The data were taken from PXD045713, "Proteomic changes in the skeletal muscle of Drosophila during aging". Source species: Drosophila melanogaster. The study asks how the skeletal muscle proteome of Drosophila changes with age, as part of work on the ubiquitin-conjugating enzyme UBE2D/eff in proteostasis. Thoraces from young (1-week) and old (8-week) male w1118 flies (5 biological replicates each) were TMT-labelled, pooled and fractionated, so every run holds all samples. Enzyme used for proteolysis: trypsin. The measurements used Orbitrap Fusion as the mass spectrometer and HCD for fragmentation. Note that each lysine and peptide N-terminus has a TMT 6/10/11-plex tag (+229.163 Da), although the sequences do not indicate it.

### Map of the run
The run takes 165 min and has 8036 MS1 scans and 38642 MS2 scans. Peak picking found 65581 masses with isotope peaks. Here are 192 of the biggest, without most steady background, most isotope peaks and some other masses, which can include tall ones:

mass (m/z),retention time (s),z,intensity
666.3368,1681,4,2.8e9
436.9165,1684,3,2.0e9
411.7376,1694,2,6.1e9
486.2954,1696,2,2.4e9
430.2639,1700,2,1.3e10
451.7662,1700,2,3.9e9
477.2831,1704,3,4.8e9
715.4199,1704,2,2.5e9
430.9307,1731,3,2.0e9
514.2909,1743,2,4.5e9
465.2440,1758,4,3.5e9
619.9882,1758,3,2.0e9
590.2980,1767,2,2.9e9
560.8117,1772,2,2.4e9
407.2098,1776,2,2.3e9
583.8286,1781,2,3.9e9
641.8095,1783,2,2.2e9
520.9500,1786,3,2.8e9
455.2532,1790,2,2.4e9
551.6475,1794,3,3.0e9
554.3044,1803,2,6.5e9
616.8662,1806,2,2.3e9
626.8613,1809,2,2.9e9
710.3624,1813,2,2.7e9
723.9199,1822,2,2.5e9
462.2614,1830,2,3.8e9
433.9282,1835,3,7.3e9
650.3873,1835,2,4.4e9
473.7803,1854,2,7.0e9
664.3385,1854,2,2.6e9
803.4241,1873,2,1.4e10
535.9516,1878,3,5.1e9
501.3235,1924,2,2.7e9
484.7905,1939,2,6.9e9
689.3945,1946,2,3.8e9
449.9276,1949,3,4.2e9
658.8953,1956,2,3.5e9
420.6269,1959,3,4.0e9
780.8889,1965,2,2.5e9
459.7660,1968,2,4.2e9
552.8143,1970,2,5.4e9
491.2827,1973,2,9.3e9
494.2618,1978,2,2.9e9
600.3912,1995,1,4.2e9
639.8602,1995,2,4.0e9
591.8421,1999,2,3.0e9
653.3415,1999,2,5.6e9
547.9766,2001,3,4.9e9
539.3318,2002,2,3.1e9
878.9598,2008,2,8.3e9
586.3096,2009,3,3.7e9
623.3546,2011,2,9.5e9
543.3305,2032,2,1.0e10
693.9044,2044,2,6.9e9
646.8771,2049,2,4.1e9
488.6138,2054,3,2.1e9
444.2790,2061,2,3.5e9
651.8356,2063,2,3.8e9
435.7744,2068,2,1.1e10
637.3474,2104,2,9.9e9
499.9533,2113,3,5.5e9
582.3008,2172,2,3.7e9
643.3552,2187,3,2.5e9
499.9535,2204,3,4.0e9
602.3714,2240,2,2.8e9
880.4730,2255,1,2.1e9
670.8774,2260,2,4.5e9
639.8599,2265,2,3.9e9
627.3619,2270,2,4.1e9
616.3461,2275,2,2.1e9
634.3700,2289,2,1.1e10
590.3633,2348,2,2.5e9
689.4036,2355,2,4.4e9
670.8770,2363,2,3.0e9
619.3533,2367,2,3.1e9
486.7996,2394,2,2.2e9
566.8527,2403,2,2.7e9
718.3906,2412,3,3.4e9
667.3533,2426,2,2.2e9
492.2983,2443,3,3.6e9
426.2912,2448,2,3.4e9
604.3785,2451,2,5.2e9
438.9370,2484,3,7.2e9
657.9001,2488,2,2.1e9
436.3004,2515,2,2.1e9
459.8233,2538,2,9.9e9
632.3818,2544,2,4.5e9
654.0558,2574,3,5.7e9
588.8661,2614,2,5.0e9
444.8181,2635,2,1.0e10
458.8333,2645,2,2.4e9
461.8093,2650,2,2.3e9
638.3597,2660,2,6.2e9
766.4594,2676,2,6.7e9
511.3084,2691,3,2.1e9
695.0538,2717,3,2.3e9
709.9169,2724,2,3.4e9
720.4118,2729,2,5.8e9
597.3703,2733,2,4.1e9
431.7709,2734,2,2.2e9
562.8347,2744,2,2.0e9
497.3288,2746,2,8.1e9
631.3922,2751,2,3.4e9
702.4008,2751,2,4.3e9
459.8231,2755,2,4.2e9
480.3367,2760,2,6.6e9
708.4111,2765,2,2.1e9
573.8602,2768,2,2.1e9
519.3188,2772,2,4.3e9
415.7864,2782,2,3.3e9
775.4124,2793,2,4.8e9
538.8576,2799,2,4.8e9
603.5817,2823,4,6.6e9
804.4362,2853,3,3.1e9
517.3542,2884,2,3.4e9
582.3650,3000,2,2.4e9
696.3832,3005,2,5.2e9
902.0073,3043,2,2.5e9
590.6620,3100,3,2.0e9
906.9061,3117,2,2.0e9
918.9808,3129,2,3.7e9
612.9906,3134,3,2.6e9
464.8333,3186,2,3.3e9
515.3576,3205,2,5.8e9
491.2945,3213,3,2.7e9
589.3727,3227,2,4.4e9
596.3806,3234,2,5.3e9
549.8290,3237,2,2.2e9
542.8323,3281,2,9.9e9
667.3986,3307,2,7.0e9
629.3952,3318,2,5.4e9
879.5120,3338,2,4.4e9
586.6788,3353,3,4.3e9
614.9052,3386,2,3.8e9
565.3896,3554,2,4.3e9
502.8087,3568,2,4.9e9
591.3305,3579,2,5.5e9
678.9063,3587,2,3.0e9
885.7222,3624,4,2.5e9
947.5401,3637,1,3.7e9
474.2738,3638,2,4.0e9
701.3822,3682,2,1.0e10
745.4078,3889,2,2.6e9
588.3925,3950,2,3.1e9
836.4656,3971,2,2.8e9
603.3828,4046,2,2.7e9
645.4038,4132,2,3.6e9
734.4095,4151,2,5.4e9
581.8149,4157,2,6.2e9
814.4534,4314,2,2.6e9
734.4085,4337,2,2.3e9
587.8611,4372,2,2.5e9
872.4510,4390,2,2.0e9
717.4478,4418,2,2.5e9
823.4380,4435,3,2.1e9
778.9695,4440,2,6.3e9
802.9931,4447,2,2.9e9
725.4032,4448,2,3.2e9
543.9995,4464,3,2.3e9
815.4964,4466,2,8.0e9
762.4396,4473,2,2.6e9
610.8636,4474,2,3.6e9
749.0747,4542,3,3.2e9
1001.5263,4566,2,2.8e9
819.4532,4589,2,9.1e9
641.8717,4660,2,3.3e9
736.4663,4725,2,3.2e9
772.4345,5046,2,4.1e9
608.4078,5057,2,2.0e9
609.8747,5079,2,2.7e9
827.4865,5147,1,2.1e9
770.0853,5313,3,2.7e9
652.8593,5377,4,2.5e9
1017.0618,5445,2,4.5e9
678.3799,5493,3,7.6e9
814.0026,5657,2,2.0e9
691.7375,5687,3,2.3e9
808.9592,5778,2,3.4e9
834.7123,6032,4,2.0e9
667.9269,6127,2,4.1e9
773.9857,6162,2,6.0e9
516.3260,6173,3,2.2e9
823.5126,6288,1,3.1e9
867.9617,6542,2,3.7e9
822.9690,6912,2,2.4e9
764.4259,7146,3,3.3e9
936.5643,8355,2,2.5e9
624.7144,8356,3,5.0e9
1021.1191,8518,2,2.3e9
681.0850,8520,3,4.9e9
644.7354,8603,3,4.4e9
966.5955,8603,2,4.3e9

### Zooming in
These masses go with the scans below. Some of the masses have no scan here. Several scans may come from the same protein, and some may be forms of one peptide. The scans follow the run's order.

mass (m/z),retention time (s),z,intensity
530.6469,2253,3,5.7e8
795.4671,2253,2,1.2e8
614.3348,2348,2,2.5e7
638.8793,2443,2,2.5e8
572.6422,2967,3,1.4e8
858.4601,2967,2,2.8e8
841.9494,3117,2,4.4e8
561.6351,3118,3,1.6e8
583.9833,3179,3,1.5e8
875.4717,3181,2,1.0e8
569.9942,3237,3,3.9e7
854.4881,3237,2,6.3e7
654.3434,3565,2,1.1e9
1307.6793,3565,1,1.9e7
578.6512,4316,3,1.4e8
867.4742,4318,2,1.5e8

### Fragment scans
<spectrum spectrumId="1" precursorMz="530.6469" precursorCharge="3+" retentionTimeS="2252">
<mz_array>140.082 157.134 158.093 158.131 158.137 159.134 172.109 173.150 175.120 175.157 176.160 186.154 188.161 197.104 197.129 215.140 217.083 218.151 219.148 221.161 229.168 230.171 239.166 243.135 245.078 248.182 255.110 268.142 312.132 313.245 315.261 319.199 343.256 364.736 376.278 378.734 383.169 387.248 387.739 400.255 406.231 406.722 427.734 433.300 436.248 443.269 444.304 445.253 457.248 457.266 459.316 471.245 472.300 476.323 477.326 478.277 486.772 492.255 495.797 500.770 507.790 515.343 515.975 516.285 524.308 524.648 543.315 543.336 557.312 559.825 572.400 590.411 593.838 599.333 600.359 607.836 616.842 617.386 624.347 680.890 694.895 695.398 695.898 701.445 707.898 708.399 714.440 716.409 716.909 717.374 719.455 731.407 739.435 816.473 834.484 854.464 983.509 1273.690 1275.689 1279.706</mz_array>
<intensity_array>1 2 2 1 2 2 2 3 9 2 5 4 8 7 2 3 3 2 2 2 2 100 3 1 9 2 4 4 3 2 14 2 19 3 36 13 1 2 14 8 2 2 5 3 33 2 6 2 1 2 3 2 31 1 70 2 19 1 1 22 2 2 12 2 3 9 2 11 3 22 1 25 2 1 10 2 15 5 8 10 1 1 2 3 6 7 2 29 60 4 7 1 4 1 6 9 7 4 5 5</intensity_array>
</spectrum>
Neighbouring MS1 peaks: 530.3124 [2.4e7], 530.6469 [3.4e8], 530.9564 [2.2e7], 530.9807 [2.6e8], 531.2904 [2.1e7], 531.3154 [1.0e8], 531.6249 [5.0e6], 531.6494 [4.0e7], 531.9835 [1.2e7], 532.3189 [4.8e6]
Marked peaks:
376.278	y1
477.326	y2
239.166	y2(2+)
590.411	y3
719.455	y4
834.484	y5
495.797	y6(2+)
524.308	y7(2+)
559.825	y8(2+)
624.347	y9(2+)
343.256	b1
472.300	b2
543.336	b3
600.359	b4
378.734	b5(2+)
436.248	b6(2+)
500.770	b7(2+)
557.312	b8(2+)
607.836	b9(2+)
459.316	y2-H2O
572.400	y3-H2O
701.445	y4-H2O
816.473	y5-H2O
739.435	b5-NH3
854.464	b6-NH3
427.734	b6-NH3(2+)
983.509	b7-NH3
492.255	b7-NH3(2+)
315.261	a1
444.304	a2
515.343	a3
524.648	precursor-H2O(3+)
197.129	int LT-H2O
215.140	int LT
217.083	int DE-CO
243.135	int EL
245.078	int DE
230.171	tag ion
Best match: LEAGRDELTK
ID confidence: 0.99

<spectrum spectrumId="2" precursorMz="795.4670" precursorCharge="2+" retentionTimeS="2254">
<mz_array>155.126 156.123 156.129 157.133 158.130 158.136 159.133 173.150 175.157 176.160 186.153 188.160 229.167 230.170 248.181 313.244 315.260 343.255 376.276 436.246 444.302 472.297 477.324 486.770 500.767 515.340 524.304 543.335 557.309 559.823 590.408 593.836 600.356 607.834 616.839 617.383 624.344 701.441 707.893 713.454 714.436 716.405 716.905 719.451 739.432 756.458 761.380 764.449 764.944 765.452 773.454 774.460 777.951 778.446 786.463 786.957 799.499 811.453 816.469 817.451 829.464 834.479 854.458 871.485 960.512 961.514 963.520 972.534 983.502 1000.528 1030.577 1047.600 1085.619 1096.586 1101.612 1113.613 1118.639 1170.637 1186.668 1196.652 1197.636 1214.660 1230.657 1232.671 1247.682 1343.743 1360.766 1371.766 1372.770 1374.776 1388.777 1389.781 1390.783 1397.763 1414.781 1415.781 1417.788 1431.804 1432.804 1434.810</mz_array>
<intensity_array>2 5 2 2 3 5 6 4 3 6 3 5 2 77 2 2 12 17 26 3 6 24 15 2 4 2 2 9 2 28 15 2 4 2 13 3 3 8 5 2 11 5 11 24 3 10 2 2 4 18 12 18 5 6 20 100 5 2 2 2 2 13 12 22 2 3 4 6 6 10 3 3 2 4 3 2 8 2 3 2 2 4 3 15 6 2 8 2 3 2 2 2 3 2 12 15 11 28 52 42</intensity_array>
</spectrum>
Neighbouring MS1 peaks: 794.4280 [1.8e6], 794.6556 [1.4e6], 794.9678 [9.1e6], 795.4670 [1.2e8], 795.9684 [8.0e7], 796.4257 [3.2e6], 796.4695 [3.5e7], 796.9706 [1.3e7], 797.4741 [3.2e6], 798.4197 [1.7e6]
Same neutral mass as scan 1, at another charge and at about the same time. The peaks in common include that scan's y1, y2, y3, y4, y5, y7(2+), y8(2+) and y9(2+).
Marked peaks:
376.276	y1
477.324	y2
590.408	y3
719.451	y4
834.479	y5
1047.600	y7
524.304	y7(2+)
1118.639	y8
559.823	y8(2+)
1247.682	y9
624.344	y9(2+)
343.255	b1
472.297	b2
543.335	b3
600.356	b4
756.458	b5
871.485	b6
436.246	b6(2+)
1000.528	b7
500.767	b7(2+)
1113.613	b8
557.309	b8(2+)
1214.660	b9
607.834	b9(2+)
701.441	y4-H2O
816.469	y5-H2O
817.451	y5-NH3
1030.577	y7-NH3
1101.612	y8-NH3
1230.657	y9-NH3
739.432	b5-NH3
854.458	b6-NH3
983.502	b7-NH3
1096.586	b8-NH3
1196.652	b9-H2O
1197.636	b9-NH3
315.260	a1
444.302	a2
515.340	a3
972.534	a7
1085.619	a8
1186.668	a9
786.463	precursor-H2O(2+)
786.957	precursor-NH3(2+)
230.170	tag ion
Best match: LEAGRDELTK
ID confidence: 0.99

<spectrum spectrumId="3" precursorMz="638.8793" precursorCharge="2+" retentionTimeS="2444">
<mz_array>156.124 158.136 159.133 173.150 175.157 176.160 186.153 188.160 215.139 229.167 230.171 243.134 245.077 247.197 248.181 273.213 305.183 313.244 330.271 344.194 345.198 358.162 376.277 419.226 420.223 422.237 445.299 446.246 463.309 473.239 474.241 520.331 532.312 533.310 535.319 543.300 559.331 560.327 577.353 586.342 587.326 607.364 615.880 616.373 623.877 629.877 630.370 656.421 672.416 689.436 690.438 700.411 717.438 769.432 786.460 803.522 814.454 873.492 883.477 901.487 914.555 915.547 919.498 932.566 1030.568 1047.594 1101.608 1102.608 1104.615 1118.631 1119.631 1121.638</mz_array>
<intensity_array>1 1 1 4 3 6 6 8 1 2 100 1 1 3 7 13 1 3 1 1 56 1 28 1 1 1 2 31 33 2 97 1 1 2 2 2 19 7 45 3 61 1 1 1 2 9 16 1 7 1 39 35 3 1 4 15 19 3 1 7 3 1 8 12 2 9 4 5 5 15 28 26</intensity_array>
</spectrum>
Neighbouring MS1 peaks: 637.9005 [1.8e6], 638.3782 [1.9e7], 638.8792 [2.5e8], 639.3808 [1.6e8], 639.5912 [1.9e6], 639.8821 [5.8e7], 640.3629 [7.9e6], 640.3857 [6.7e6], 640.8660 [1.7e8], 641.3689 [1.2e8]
Marked peaks:
376.277	y1
463.309	y2
577.353	y3
690.438	y4
803.522	y5
932.566	y6
345.198	b1
474.241	b2
587.326	b3
700.411	b4
814.454	b5
901.487	b6
445.299	y2-H2O
560.327	y3-NH3
914.555	y6-H2O
915.547	y6-NH3
883.477	b6-H2O
446.246	a2
559.331	a3
672.416	a4
786.460	a5
873.492	a6
629.877	precursor-H2O(2+)
630.370	precursor-NH3(2+)
215.139	int EI-CO
243.134	int EI
230.171	tag ion
Best match: DEILNSK
ID confidence: 0.95

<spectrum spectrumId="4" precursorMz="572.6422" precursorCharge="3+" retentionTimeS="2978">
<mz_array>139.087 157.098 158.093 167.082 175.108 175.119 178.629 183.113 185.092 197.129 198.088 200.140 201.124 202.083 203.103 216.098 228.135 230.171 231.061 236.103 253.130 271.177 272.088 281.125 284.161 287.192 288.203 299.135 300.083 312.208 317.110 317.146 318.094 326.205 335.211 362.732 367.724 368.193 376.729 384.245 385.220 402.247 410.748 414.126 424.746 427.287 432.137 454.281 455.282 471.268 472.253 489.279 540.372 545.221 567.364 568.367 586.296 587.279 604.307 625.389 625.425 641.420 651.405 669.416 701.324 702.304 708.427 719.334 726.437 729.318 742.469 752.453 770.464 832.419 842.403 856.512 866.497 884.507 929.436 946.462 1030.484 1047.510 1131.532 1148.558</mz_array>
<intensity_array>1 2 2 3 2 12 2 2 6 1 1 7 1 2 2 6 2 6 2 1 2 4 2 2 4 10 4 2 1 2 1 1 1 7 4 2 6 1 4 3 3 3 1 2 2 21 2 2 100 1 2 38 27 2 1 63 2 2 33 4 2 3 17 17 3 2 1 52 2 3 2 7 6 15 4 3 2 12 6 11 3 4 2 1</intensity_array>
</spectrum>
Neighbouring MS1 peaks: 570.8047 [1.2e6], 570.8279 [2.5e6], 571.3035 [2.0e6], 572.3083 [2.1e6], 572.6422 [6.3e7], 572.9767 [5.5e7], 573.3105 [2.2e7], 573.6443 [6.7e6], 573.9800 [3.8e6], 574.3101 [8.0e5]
Marked peaks:
175.119	y1
288.203	y2
402.247	y3
489.279	y4
604.307	y5
719.334	y6
832.419	y7
946.462	y8
1047.510	y9
1148.558	y10
287.192	b1
384.245	b2
455.282	b3
568.367	b4
669.416	b5
770.464	b6
884.507	b7
158.093	y1-NH3
271.177	y2-NH3
385.220	y3-NH3
471.268	y4-H2O
472.253	y4-NH3
586.296	y5-H2O
587.279	y5-NH3
701.324	y6-H2O
702.304	y6-NH3
929.436	y8-NH3
1030.484	y9-NH3
1131.532	y10-NH3
651.405	b5-H2O
752.453	b6-H2O
866.497	b7-H2O
427.287	a3
540.372	a4
641.420	a5
742.469	a6
856.512	a7
175.108	int TT-CO
185.092	int TT-H2O
198.088	int TN-H2O
200.140	int NI-CO
202.083	int SN
203.103	int TT
216.098	int TN
228.135	int NI
231.061	int DD
299.135	int TTN-H2O
300.083	int DDS-H2O
317.110	int DSN
317.146	int TTN
318.094	int DDS
432.137	int DDSN
230.171	tag ion
Best match: GPAITTNIDDSNLR
ID confidence: 0.99

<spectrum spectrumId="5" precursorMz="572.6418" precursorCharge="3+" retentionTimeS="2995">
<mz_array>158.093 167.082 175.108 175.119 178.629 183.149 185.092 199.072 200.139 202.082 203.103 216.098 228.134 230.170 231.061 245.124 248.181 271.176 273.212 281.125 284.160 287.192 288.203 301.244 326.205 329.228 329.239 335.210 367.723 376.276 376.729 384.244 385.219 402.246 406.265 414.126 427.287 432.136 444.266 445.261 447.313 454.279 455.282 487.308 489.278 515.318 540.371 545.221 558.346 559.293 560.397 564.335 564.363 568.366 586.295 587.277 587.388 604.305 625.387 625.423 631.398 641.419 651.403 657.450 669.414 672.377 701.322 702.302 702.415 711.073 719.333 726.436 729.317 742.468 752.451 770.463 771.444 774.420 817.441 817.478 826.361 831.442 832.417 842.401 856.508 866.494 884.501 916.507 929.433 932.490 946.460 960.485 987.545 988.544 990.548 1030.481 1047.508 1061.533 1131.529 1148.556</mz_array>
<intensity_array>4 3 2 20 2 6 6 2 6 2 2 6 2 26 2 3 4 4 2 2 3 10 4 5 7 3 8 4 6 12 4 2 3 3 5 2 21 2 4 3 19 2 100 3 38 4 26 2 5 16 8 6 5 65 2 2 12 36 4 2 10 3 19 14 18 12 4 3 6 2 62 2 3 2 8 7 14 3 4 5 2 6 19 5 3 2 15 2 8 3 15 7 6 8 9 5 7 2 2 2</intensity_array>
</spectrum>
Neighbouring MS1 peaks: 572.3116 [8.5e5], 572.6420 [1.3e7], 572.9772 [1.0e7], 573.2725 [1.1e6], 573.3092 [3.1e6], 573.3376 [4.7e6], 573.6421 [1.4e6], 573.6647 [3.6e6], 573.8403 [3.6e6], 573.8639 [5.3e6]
The same precursor as scan 4 and at about the same time. Shared peaks include scan 4's y3, y4, y5, y6, y7, y8, y9 and y10.
Marked peaks:
175.119	y1
288.203	y2
402.246	y3
489.278	y4
604.305	y5
719.333	y6
832.417	y7
946.460	y8
1047.508	y9
1148.556	y10
287.192	b1
384.244	b2
455.282	b3
568.366	b4
669.414	b5
770.463	b6
884.501	b7
158.093	y1-NH3
271.176	y2-NH3
385.219	y3-NH3
586.295	y5-H2O
587.277	y5-NH3
701.322	y6-H2O
702.302	y6-NH3
929.433	y8-NH3
1030.481	y9-NH3
1131.529	y10-NH3
651.403	b5-H2O
752.451	b6-H2O
866.494	b7-H2O
427.287	a3
540.371	a4
641.419	a5
742.468	a6
856.508	a7
175.108	int TT-CO
185.092	int TT-H2O
200.139	int NI-CO
202.082	int SN
203.103	int TT
216.098	int TN
228.134	int NI
231.061	int DD
432.136	int DDSN
230.170	tag ion
Best match: GPAITTNIDDSNLR
ID confidence: 0.99
Probably co-isolated: VDDIVISR [z=2] - b2 444.266, b3 559.293, y5 587.388, b4 672.377, y6 702.415, b5 771.444, y7 817.441

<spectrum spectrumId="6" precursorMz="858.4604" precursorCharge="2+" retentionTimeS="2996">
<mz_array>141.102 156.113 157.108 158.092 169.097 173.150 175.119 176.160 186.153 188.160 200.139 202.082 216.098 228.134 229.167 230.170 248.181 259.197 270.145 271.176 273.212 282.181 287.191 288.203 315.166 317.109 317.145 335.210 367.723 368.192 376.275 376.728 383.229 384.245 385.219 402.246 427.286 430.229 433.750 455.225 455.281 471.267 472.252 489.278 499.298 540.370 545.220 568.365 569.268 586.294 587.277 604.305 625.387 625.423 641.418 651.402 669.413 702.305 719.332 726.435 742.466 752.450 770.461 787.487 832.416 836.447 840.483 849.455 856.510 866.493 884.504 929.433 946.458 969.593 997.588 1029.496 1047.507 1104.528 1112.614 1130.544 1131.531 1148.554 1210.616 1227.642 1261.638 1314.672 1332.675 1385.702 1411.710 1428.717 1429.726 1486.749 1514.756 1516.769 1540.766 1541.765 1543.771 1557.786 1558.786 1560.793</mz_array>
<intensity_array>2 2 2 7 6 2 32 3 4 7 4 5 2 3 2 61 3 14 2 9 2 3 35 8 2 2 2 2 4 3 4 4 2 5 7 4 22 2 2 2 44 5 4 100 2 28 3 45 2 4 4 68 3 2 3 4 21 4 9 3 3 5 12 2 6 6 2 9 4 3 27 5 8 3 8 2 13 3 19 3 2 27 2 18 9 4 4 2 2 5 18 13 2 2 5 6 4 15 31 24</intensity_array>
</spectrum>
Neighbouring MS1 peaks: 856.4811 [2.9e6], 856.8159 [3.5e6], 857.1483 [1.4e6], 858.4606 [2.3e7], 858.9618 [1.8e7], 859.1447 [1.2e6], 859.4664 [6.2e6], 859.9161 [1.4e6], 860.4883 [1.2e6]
Same neutral mass as scan 4, in a different charge state and at about the same time. Recurring here: that scan's y3, y4, y5, y6, y7, y8, y9 and y10.
Marked peaks:
175.119	y1
288.203	y2
402.246	y3
489.278	y4
604.305	y5
719.332	y6
832.416	y7
946.458	y8
1047.507	y9
1148.554	y10
1261.638	y11
1332.675	y12
1429.726	y13
287.191	b1
384.245	b2
455.281	b3
568.365	b4
669.413	b5
770.461	b6
884.504	b7
997.588	b8
1112.614	b9
1227.642	b10
1314.672	b11
1428.717	b12
157.108	y1-H2O
158.092	y1-NH3
271.176	y2-NH3
385.219	y3-NH3
471.267	y4-H2O
472.252	y4-NH3
586.294	y5-H2O
587.277	y5-NH3
702.305	y6-NH3
929.433	y8-NH3
1029.496	y9-H2O
1130.544	y10-H2O
1131.531	y10-NH3
651.402	b5-H2O
752.450	b6-H2O
866.493	b7-H2O
1210.616	b10-NH3
259.197	a1
427.286	a3
540.370	a4
641.418	a5
742.466	a6
856.510	a7
969.593	a8
849.455	precursor-H2O(2+)
141.102	int PA-CO
169.097	int PA
200.139	int NI-CO
202.082	int SN
216.098	int TN
228.134	int NI
282.181	int PAI
315.166	int SNL
317.109	int DSN
317.145	int TTN
383.229	int PAIT
430.229	int ITTN
230.170	tag ion
Best match: GPAITTNIDDSNLR
ID confidence: 0.99

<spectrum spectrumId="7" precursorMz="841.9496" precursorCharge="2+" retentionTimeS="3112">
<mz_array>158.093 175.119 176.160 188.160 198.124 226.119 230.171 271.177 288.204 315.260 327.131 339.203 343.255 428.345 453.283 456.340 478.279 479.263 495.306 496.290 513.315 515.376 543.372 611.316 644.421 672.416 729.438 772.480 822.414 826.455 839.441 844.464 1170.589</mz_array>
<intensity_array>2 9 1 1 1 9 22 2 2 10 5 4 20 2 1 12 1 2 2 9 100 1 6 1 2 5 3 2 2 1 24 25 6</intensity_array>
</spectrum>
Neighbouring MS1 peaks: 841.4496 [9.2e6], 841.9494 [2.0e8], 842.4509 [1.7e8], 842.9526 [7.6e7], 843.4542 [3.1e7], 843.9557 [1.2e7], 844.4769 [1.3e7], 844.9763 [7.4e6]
Marked peaks:
175.119	y1
288.204	y2
513.315	y4
839.441	y7
343.255	b1
456.340	b2
543.372	b3
672.416	b4
729.438	b5
844.464	b6
1170.589	b9
158.093	y1-NH3
271.177	y2-NH3
495.306	y4-H2O
496.290	y4-NH3
611.316	y5-NH3
822.414	y7-NH3
826.455	b6-H2O
315.260	a1
428.345	a2
515.376	a3
644.421	a4
198.124	int PQ-CO
226.119	int PQ
327.131	int DPN
339.203	int PQL
230.171	tag ion
Best match: LLSEGDPNDPQLR
ID confidence: 0.99

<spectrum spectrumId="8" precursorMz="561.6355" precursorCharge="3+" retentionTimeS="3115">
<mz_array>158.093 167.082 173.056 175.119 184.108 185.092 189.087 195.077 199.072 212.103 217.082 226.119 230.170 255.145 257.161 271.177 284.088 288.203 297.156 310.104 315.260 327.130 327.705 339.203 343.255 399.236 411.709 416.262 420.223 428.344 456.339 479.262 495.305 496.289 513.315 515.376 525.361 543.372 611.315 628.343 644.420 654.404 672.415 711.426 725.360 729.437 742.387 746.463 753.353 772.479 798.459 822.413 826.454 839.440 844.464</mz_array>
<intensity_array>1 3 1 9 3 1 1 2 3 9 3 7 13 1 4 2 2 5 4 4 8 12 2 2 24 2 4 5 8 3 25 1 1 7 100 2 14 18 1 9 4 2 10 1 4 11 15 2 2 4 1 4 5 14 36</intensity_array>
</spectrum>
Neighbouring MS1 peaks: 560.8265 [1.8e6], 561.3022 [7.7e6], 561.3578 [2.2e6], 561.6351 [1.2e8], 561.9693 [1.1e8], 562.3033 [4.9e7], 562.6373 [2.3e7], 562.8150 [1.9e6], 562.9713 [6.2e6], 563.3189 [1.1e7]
The same neutral mass as scan 7, in a different charge state and at about the same time. Recurring here: scan 7's b3, b4, b5, b6, y1, y2, y4 and y7.
Marked peaks:
175.119	y1
288.203	y2
416.262	y3
513.315	y4
257.161	y4(2+)
628.343	y5
742.387	y6
839.440	y7
420.223	y7(2+)
343.255	b1
456.339	b2
543.372	b3
672.415	b4
729.437	b5
844.464	b6
158.093	y1-NH3
271.177	y2-NH3
399.236	y3-NH3
495.305	y4-H2O
496.289	y4-NH3
611.315	y5-NH3
725.360	y6-NH3
822.413	y7-NH3
411.709	y7-NH3(2+)
525.361	b3-H2O
654.404	b4-H2O
711.426	b5-H2O
826.454	b6-H2O
315.260	a1
428.344	a2
515.376	a3
644.420	a4
173.056	int GD
184.108	int PN-CO
189.087	int SE-CO
199.072	int SE-H2O
212.103	int PN
217.082	int SE
226.119	int PQ
327.130	int DPN
339.203	int PQL
230.170	tag ion
Best match: LLSEGDPNDPQLR
ID confidence: 0.99

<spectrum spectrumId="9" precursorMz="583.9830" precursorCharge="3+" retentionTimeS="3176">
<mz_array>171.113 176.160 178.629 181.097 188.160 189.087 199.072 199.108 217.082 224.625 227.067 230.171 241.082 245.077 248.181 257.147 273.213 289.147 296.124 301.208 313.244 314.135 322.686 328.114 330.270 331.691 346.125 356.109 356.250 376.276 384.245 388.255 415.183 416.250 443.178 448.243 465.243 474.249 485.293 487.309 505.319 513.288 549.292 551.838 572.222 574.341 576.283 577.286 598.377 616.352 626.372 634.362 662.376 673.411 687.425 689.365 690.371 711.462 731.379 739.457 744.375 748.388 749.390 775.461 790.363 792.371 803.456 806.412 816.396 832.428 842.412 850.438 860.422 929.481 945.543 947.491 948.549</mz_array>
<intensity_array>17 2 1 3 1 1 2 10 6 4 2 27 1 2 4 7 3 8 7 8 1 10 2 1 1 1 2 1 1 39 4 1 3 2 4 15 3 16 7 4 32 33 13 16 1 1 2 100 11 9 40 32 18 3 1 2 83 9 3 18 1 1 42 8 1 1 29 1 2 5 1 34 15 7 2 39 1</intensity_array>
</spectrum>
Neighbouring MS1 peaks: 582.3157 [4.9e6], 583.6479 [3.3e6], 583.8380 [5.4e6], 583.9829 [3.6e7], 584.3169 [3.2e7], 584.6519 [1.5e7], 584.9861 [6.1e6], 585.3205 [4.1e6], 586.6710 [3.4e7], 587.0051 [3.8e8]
Marked peaks:
376.276	y1
505.319	y2
634.362	y3
749.390	y4
850.438	y5
947.491	y6
474.249	y6(2+)
301.208	b1
448.243	b2
577.286	b3
690.371	b4
803.456	b5
487.309	y2-H2O
616.352	y3-H2O
731.379	y4-H2O
832.428	y5-H2O
929.481	y6-H2O
465.243	y6-H2O(2+)
384.245	b2-CH4SO
513.288	b3-CH4SO
626.372	b4-CH4SO
739.457	b5-CH4SO
273.213	a1
549.292	a3
662.376	a4
775.461	a5
171.113	int PT-CO
181.097	int PT-H2O
189.087	int TD-CO
199.072	int TD-H2O
199.108	int PT
217.082	int TD
227.067	int DE-H2O
245.077	int DE
296.124	int PTD-H2O
314.135	int PTD
328.114	int TDE-H2O
346.125	int TDE
443.178	int PTDE
572.222	int PTDEE
230.171	tag ion
Best match: AM(ox)ELIPTDEEK
ID confidence: 0.99

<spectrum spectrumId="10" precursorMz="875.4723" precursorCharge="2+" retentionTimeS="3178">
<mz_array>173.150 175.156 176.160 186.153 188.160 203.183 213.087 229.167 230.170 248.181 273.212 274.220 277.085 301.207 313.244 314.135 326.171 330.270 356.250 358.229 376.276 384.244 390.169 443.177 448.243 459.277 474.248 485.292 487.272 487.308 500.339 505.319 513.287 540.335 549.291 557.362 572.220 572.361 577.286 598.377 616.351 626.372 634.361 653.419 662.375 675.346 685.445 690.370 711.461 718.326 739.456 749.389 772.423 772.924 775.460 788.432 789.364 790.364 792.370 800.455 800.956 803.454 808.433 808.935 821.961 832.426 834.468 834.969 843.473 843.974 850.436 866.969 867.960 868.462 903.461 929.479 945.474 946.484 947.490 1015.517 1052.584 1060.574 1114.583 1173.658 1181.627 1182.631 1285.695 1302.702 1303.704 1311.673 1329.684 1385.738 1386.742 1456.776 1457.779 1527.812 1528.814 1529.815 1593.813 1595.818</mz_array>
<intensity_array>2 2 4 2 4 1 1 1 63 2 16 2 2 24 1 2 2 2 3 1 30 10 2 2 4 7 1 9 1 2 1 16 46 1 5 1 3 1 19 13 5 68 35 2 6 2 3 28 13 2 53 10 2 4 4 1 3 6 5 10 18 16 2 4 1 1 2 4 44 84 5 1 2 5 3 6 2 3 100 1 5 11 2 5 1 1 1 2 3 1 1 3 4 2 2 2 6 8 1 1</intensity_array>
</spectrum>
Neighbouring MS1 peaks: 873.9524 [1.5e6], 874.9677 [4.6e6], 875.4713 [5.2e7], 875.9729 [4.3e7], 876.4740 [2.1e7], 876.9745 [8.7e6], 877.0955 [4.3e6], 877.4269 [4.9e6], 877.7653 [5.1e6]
The same neutral mass as scan 9, in a different charge state and at about the same time. Shared peaks include scan 9's b5, y1, y2, y3, y4, y5, y6 and y6(2+).
Marked peaks:
376.276	y1
505.319	y2
634.361	y3
749.389	y4
850.436	y5
947.490	y6
474.248	y6(2+)
1060.574	y7
1173.658	y8
1302.702	y9
301.207	b1
448.243	b2
577.286	b3
690.370	b4
803.454	b5
487.308	y2-H2O
616.351	y3-H2O
832.426	y5-H2O
929.479	y6-H2O
1385.738	y10-CH4SO
384.244	b2-CH4SO
513.287	b3-CH4SO
626.372	b4-CH4SO
739.456	b5-CH4SO
1052.584	b8-CH4SO
1181.627	b9-CH4SO
273.212	a1
549.291	a3
662.375	a4
775.460	a5
843.473	precursor-CH4SO(2+)
314.135	int PTD
390.169	int M(ox)EL
443.177	int PTDE
572.220	int PTDEE
230.170	tag ion
843.974	precursor-CH4SO(2+) 13C
1182.631	b9-CH4SO 13C
1303.704	y9 13C
1386.742	y10-CH4SO 13C
Best match: AM(ox)ELIPTDEEK
ID confidence: 0.99

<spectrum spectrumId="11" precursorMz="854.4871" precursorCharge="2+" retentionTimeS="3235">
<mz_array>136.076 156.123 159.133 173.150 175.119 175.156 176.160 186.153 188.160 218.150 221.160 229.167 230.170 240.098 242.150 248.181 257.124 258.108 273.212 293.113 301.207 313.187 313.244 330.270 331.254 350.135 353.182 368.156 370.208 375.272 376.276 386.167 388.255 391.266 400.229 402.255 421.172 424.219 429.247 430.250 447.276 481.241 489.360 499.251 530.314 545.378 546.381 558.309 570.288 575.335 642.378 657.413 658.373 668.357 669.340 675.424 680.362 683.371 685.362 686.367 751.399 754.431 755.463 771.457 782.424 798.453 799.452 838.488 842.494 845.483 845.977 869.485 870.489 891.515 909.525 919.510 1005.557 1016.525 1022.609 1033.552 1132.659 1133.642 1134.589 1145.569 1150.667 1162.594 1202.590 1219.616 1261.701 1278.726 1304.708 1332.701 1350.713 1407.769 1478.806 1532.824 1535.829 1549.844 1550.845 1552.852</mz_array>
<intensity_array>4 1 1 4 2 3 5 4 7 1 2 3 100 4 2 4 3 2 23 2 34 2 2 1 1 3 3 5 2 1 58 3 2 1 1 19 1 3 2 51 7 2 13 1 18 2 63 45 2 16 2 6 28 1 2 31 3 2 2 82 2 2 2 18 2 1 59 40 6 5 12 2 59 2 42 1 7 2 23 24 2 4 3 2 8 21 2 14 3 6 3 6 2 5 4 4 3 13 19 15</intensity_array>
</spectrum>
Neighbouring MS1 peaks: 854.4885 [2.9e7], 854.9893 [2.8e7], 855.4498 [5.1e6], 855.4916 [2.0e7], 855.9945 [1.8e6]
Marked peaks:
376.276	y1
489.360	y2
546.381	y3
675.424	y4
838.488	y5
909.525	y6
1022.609	y7
1150.667	y8
1278.726	y9
1407.769	y10
301.207	b1
430.250	b2
558.309	b3
686.367	b4
799.452	b5
870.489	b6
1033.552	b7
1162.594	b8
1219.616	b9
1332.701	b10
657.413	y4-H2O
891.515	y6-H2O
1132.659	y8-H2O
1133.642	y8-NH3
1261.701	y9-NH3
668.357	b4-H2O
669.340	b4-NH3
782.424	b5-NH3
1016.525	b7-NH3
1145.569	b8-NH3
1202.590	b9-NH3
273.212	a1
402.255	a2
530.314	a3
658.373	a4
771.457	a5
842.494	a6
1005.557	a7
1304.708	a10
845.483	precursor-H2O(2+)
845.977	precursor-NH3(2+)
240.098	int EQ-H2O
242.150	int QL
257.124	int QQ
258.108	int EQ
293.113	int YE
313.187	int QLA
350.135	int YEG
368.156	int EQQ-H2O
370.208	int QQL
386.167	int EQQ
421.172	int AYEG
499.251	int EQQL
136.076	imm. Y
230.170	tag ion
Best match: AEQQLAYEGLK
ID confidence: 0.99

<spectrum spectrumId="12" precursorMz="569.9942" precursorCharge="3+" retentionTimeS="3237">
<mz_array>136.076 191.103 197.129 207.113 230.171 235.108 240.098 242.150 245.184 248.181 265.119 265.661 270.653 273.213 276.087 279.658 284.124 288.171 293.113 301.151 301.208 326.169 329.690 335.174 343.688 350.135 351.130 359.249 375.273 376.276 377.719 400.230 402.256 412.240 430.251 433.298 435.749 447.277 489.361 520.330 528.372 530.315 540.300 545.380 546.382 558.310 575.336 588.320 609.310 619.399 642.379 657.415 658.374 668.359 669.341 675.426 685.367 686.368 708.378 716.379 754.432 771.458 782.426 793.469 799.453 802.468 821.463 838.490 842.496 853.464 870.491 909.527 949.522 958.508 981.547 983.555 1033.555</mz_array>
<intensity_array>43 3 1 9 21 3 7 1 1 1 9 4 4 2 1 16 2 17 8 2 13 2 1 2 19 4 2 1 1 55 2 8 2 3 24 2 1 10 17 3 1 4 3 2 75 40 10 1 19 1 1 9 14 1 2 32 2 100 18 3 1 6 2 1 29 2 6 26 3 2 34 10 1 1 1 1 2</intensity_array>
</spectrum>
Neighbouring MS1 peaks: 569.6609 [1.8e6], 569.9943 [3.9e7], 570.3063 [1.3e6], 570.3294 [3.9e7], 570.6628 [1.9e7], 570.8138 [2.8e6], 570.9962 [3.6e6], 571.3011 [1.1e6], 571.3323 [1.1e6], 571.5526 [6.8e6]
Same neutral mass as scan 11, in a different charge state and at about the same time. Shared peaks include scan 11's b6, b7, y1, y2, y3, y4, y5 and y6.
Marked peaks:
376.276	y1
489.361	y2
245.184	y2(2+)
546.382	y3
675.426	y4
838.490	y5
909.527	y6
301.208	b1
430.251	b2
558.310	b3
686.368	b4
799.453	b5
870.491	b6
1033.555	b7
359.249	y1-NH3
528.372	y3-H2O
657.415	y4-H2O
821.463	y5-NH3
412.240	b2-H2O
540.300	b3-H2O
668.359	b4-H2O
669.341	b4-NH3
782.426	b5-NH3
853.464	b6-NH3
273.213	a1
402.256	a2
530.315	a3
658.374	a4
771.458	a5
842.496	a6
207.113	int AY-CO
235.108	int AY
242.150	int QL
265.119	int YE-CO
293.113	int YE
350.135	int YEG
136.076	imm. Y
230.171	tag ion
Best match: AEQQLAYEGLK
ID confidence: 0.99

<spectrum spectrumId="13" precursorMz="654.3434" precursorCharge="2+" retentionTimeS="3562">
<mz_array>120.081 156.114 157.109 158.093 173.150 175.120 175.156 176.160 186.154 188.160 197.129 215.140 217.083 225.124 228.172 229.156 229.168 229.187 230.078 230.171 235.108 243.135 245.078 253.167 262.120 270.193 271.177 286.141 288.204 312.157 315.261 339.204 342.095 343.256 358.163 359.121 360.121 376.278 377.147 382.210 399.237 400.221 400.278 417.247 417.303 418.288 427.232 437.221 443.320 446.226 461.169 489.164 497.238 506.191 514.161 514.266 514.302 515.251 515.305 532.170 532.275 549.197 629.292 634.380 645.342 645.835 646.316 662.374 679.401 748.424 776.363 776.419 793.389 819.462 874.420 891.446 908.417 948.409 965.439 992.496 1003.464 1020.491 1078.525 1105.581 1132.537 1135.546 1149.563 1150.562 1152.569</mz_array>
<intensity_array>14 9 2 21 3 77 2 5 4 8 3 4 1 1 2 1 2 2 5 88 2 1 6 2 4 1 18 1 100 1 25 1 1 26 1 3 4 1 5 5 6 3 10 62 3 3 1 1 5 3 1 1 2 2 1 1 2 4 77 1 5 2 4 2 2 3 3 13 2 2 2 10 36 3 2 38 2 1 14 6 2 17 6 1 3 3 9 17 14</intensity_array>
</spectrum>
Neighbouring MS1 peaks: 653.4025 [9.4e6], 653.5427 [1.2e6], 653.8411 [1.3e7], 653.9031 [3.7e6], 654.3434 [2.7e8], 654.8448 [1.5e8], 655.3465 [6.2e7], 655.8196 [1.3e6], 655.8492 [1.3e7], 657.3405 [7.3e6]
Marked peaks:
175.120	y1
288.204	y2
417.247	y3
532.275	y4
646.316	y5
793.389	y6
908.417	y7
965.439	y8
343.256	b1
400.278	b2
515.305	b3
662.374	b4
776.419	b5
891.446	b6
1020.491	b7
157.109	y1-H2O
158.093	y1-NH3
270.193	y2-H2O
271.177	y2-NH3
399.237	y3-H2O
400.221	y3-NH3
514.266	y4-H2O
515.251	y4-NH3
629.292	y5-NH3
776.363	y6-NH3
948.409	y8-NH3
874.420	b6-NH3
1003.464	b7-NH3
315.261	a1
634.380	a4
748.424	a5
992.496	a7
645.342	precursor-H2O(2+)
645.835	precursor-NH3(2+)
215.140	int EL-CO
217.083	int DE-CO
225.124	int EL-H2O
230.078	int ND
243.135	int EL
245.078	int DE
262.120	int FN
358.163	int DEL
359.121	int NDE
377.147	int DFN
506.191	int FNDE
120.081	imm. F
230.171	tag ion
Best match: LGDFNDELR
ID confidence: 0.99

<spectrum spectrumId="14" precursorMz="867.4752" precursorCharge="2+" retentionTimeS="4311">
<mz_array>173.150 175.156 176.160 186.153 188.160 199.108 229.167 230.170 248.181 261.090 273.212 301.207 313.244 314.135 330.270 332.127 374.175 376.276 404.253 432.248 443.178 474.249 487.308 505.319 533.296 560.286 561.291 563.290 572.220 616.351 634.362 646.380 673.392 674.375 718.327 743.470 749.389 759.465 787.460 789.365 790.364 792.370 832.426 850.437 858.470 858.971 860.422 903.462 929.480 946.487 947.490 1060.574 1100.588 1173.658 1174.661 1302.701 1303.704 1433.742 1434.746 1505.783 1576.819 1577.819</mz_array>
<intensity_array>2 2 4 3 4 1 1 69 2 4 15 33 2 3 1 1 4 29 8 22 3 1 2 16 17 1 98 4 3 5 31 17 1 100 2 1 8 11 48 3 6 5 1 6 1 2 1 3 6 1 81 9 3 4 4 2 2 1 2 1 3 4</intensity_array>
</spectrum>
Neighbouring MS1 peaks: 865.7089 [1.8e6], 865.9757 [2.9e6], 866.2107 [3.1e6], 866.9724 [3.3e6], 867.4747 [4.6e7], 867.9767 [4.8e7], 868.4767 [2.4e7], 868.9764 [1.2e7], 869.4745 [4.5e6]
Compared with scan 9, the neutral mass is about 15.99 Da lighter. The peaks in common include that scan's b1, y1, y2, y3, y4, y5, y6 and y6(2+). Shifted by that mass: scan 9's b2 to 432.248, b3 to 561.291, b4 to 674.375, b5 to 787.460.
Marked peaks:
376.276	y1
505.319	y2
634.362	y3
749.389	y4
850.437	y5
947.490	y6
474.249	y6(2+)
1060.574	y7
1173.658	y8
1302.701	y9
1433.742	y10
301.207	b1
432.248	b2
561.291	b3
674.375	b4
787.460	b5
1100.588	b8
487.308	y2-H2O
616.351	y3-H2O
832.426	y5-H2O
929.480	y6-H2O
273.212	a1
404.253	a2
533.296	a3
646.380	a4
759.465	a5
858.470	precursor-H2O(2+)
199.108	int PT
261.090	int ME
314.135	int PTD
374.175	int MEL
443.178	int PTDE
572.220	int PTDEE
230.170	tag ion
858.971	precursor-H2O(2+) 13C
1174.661	y8 13C
1303.704	y9 13C
1434.746	y10 13C
Best match: AMELIPTDEEK
ID confidence: 0.99

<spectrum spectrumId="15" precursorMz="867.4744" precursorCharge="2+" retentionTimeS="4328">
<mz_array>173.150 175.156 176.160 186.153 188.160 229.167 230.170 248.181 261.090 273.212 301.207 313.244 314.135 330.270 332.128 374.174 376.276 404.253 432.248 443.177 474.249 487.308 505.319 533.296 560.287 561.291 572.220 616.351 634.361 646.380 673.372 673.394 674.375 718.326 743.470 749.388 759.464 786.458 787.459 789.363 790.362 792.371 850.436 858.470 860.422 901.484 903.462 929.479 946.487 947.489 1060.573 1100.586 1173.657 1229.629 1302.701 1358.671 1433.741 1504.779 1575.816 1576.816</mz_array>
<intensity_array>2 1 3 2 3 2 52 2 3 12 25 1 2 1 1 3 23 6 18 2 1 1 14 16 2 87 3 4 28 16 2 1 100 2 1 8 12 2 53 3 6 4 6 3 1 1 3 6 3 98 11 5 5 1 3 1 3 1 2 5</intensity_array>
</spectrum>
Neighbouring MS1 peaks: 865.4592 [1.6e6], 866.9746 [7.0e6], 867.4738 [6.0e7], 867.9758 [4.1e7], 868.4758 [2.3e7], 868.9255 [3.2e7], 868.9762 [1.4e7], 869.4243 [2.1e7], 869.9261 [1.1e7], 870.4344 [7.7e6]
Same precursor as scan 14 and at about the same time. The peaks in common include that scan's y4, y5, y6, y6(2+), y7, y8, y9 and y10.
Marked peaks:
376.276	y1
505.319	y2
634.361	y3
749.388	y4
850.436	y5
947.489	y6
474.249	y6(2+)
1060.573	y7
1173.657	y8
1302.701	y9
1433.741	y10
301.207	b1
432.248	b2
561.291	b3
674.375	b4
787.459	b5
1100.586	b8
1229.629	b9
1358.671	b10
487.308	y2-H2O
616.351	y3-H2O
929.479	y6-H2O
273.212	a1
404.253	a2
533.296	a3
646.380	a4
759.464	a5
858.470	precursor-H2O(2+)
261.090	int ME
314.135	int PTD
374.174	int MEL
443.177	int PTDE
572.220	int PTDEE
230.170	tag ion
Best match: AMELIPTDEEK
ID confidence: 0.99

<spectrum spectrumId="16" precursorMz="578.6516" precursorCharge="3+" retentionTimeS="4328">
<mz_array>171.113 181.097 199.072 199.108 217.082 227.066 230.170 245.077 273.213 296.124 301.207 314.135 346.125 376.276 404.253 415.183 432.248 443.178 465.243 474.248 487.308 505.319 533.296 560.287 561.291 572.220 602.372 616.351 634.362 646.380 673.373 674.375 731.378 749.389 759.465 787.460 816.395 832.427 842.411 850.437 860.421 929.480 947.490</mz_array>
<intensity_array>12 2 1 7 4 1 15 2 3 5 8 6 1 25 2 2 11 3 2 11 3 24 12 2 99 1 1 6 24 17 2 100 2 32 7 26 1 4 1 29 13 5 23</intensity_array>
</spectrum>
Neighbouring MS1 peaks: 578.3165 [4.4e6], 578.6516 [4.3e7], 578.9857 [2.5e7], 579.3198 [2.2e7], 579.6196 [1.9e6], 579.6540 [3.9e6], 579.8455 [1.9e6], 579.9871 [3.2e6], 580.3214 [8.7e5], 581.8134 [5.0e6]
Same neutral mass as scan 15, at another charge and at about the same time. The peaks in common include that scan's b5, y1, y2, y3, y4, y5, y6 and y6(2+).
Marked peaks:
376.276	y1
505.319	y2
634.362	y3
749.389	y4
850.437	y5
947.490	y6
474.248	y6(2+)
301.207	b1
432.248	b2
561.291	b3
674.375	b4
787.460	b5
487.308	y2-H2O
616.351	y3-H2O
731.378	y4-H2O
832.427	y5-H2O
929.480	y6-H2O
465.243	y6-H2O(2+)
273.213	a1
404.253	a2
533.296	a3
646.380	a4
759.465	a5
171.113	int PT-CO
181.097	int PT-H2O
199.072	int TD-H2O
199.108	int PT
217.082	int TD
227.066	int DE-H2O
245.077	int DE
296.124	int PTD-H2O
314.135	int PTD
346.125	int TDE
443.178	int PTDE
572.220	int PTDEE
230.170	tag ion
Best match: AMELIPTDEEK
ID confidence: 0.99

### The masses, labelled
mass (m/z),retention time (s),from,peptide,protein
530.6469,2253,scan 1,LEAGRDELTK,shot
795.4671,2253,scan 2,LEAGRDELTK,shot
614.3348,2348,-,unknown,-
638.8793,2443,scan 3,DEILNSK,shot
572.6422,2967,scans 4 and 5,GPAITTNIDDSNLR,shot
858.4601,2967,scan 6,GPAITTNIDDSNLR,shot
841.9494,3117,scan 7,LLSEGDPNDPQLR,shot
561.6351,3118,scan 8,LLSEGDPNDPQLR,shot
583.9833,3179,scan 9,AM(ox)ELIPTDEEK,shot
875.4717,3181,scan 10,AM(ox)ELIPTDEEK,shot
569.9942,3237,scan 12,AEQQLAYEGLK,shot
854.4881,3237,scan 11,AEQQLAYEGLK,shot
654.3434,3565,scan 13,LGDFNDELR,a variant or close relative of shot
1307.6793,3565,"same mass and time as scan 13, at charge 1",LGDFNDELR,a variant or close relative of shot
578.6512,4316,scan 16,AMELIPTDEEK,shot
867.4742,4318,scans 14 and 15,AMELIPTDEEK,shot

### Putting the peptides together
- Scans 1, 2, 3, 4, 5, 6, 7, 8, 9, 10, 11, 12, 13, 14, 15 and 16: 7 peptides of Short stop, isoform H (shot, A1Z9J3) or of its close relatives.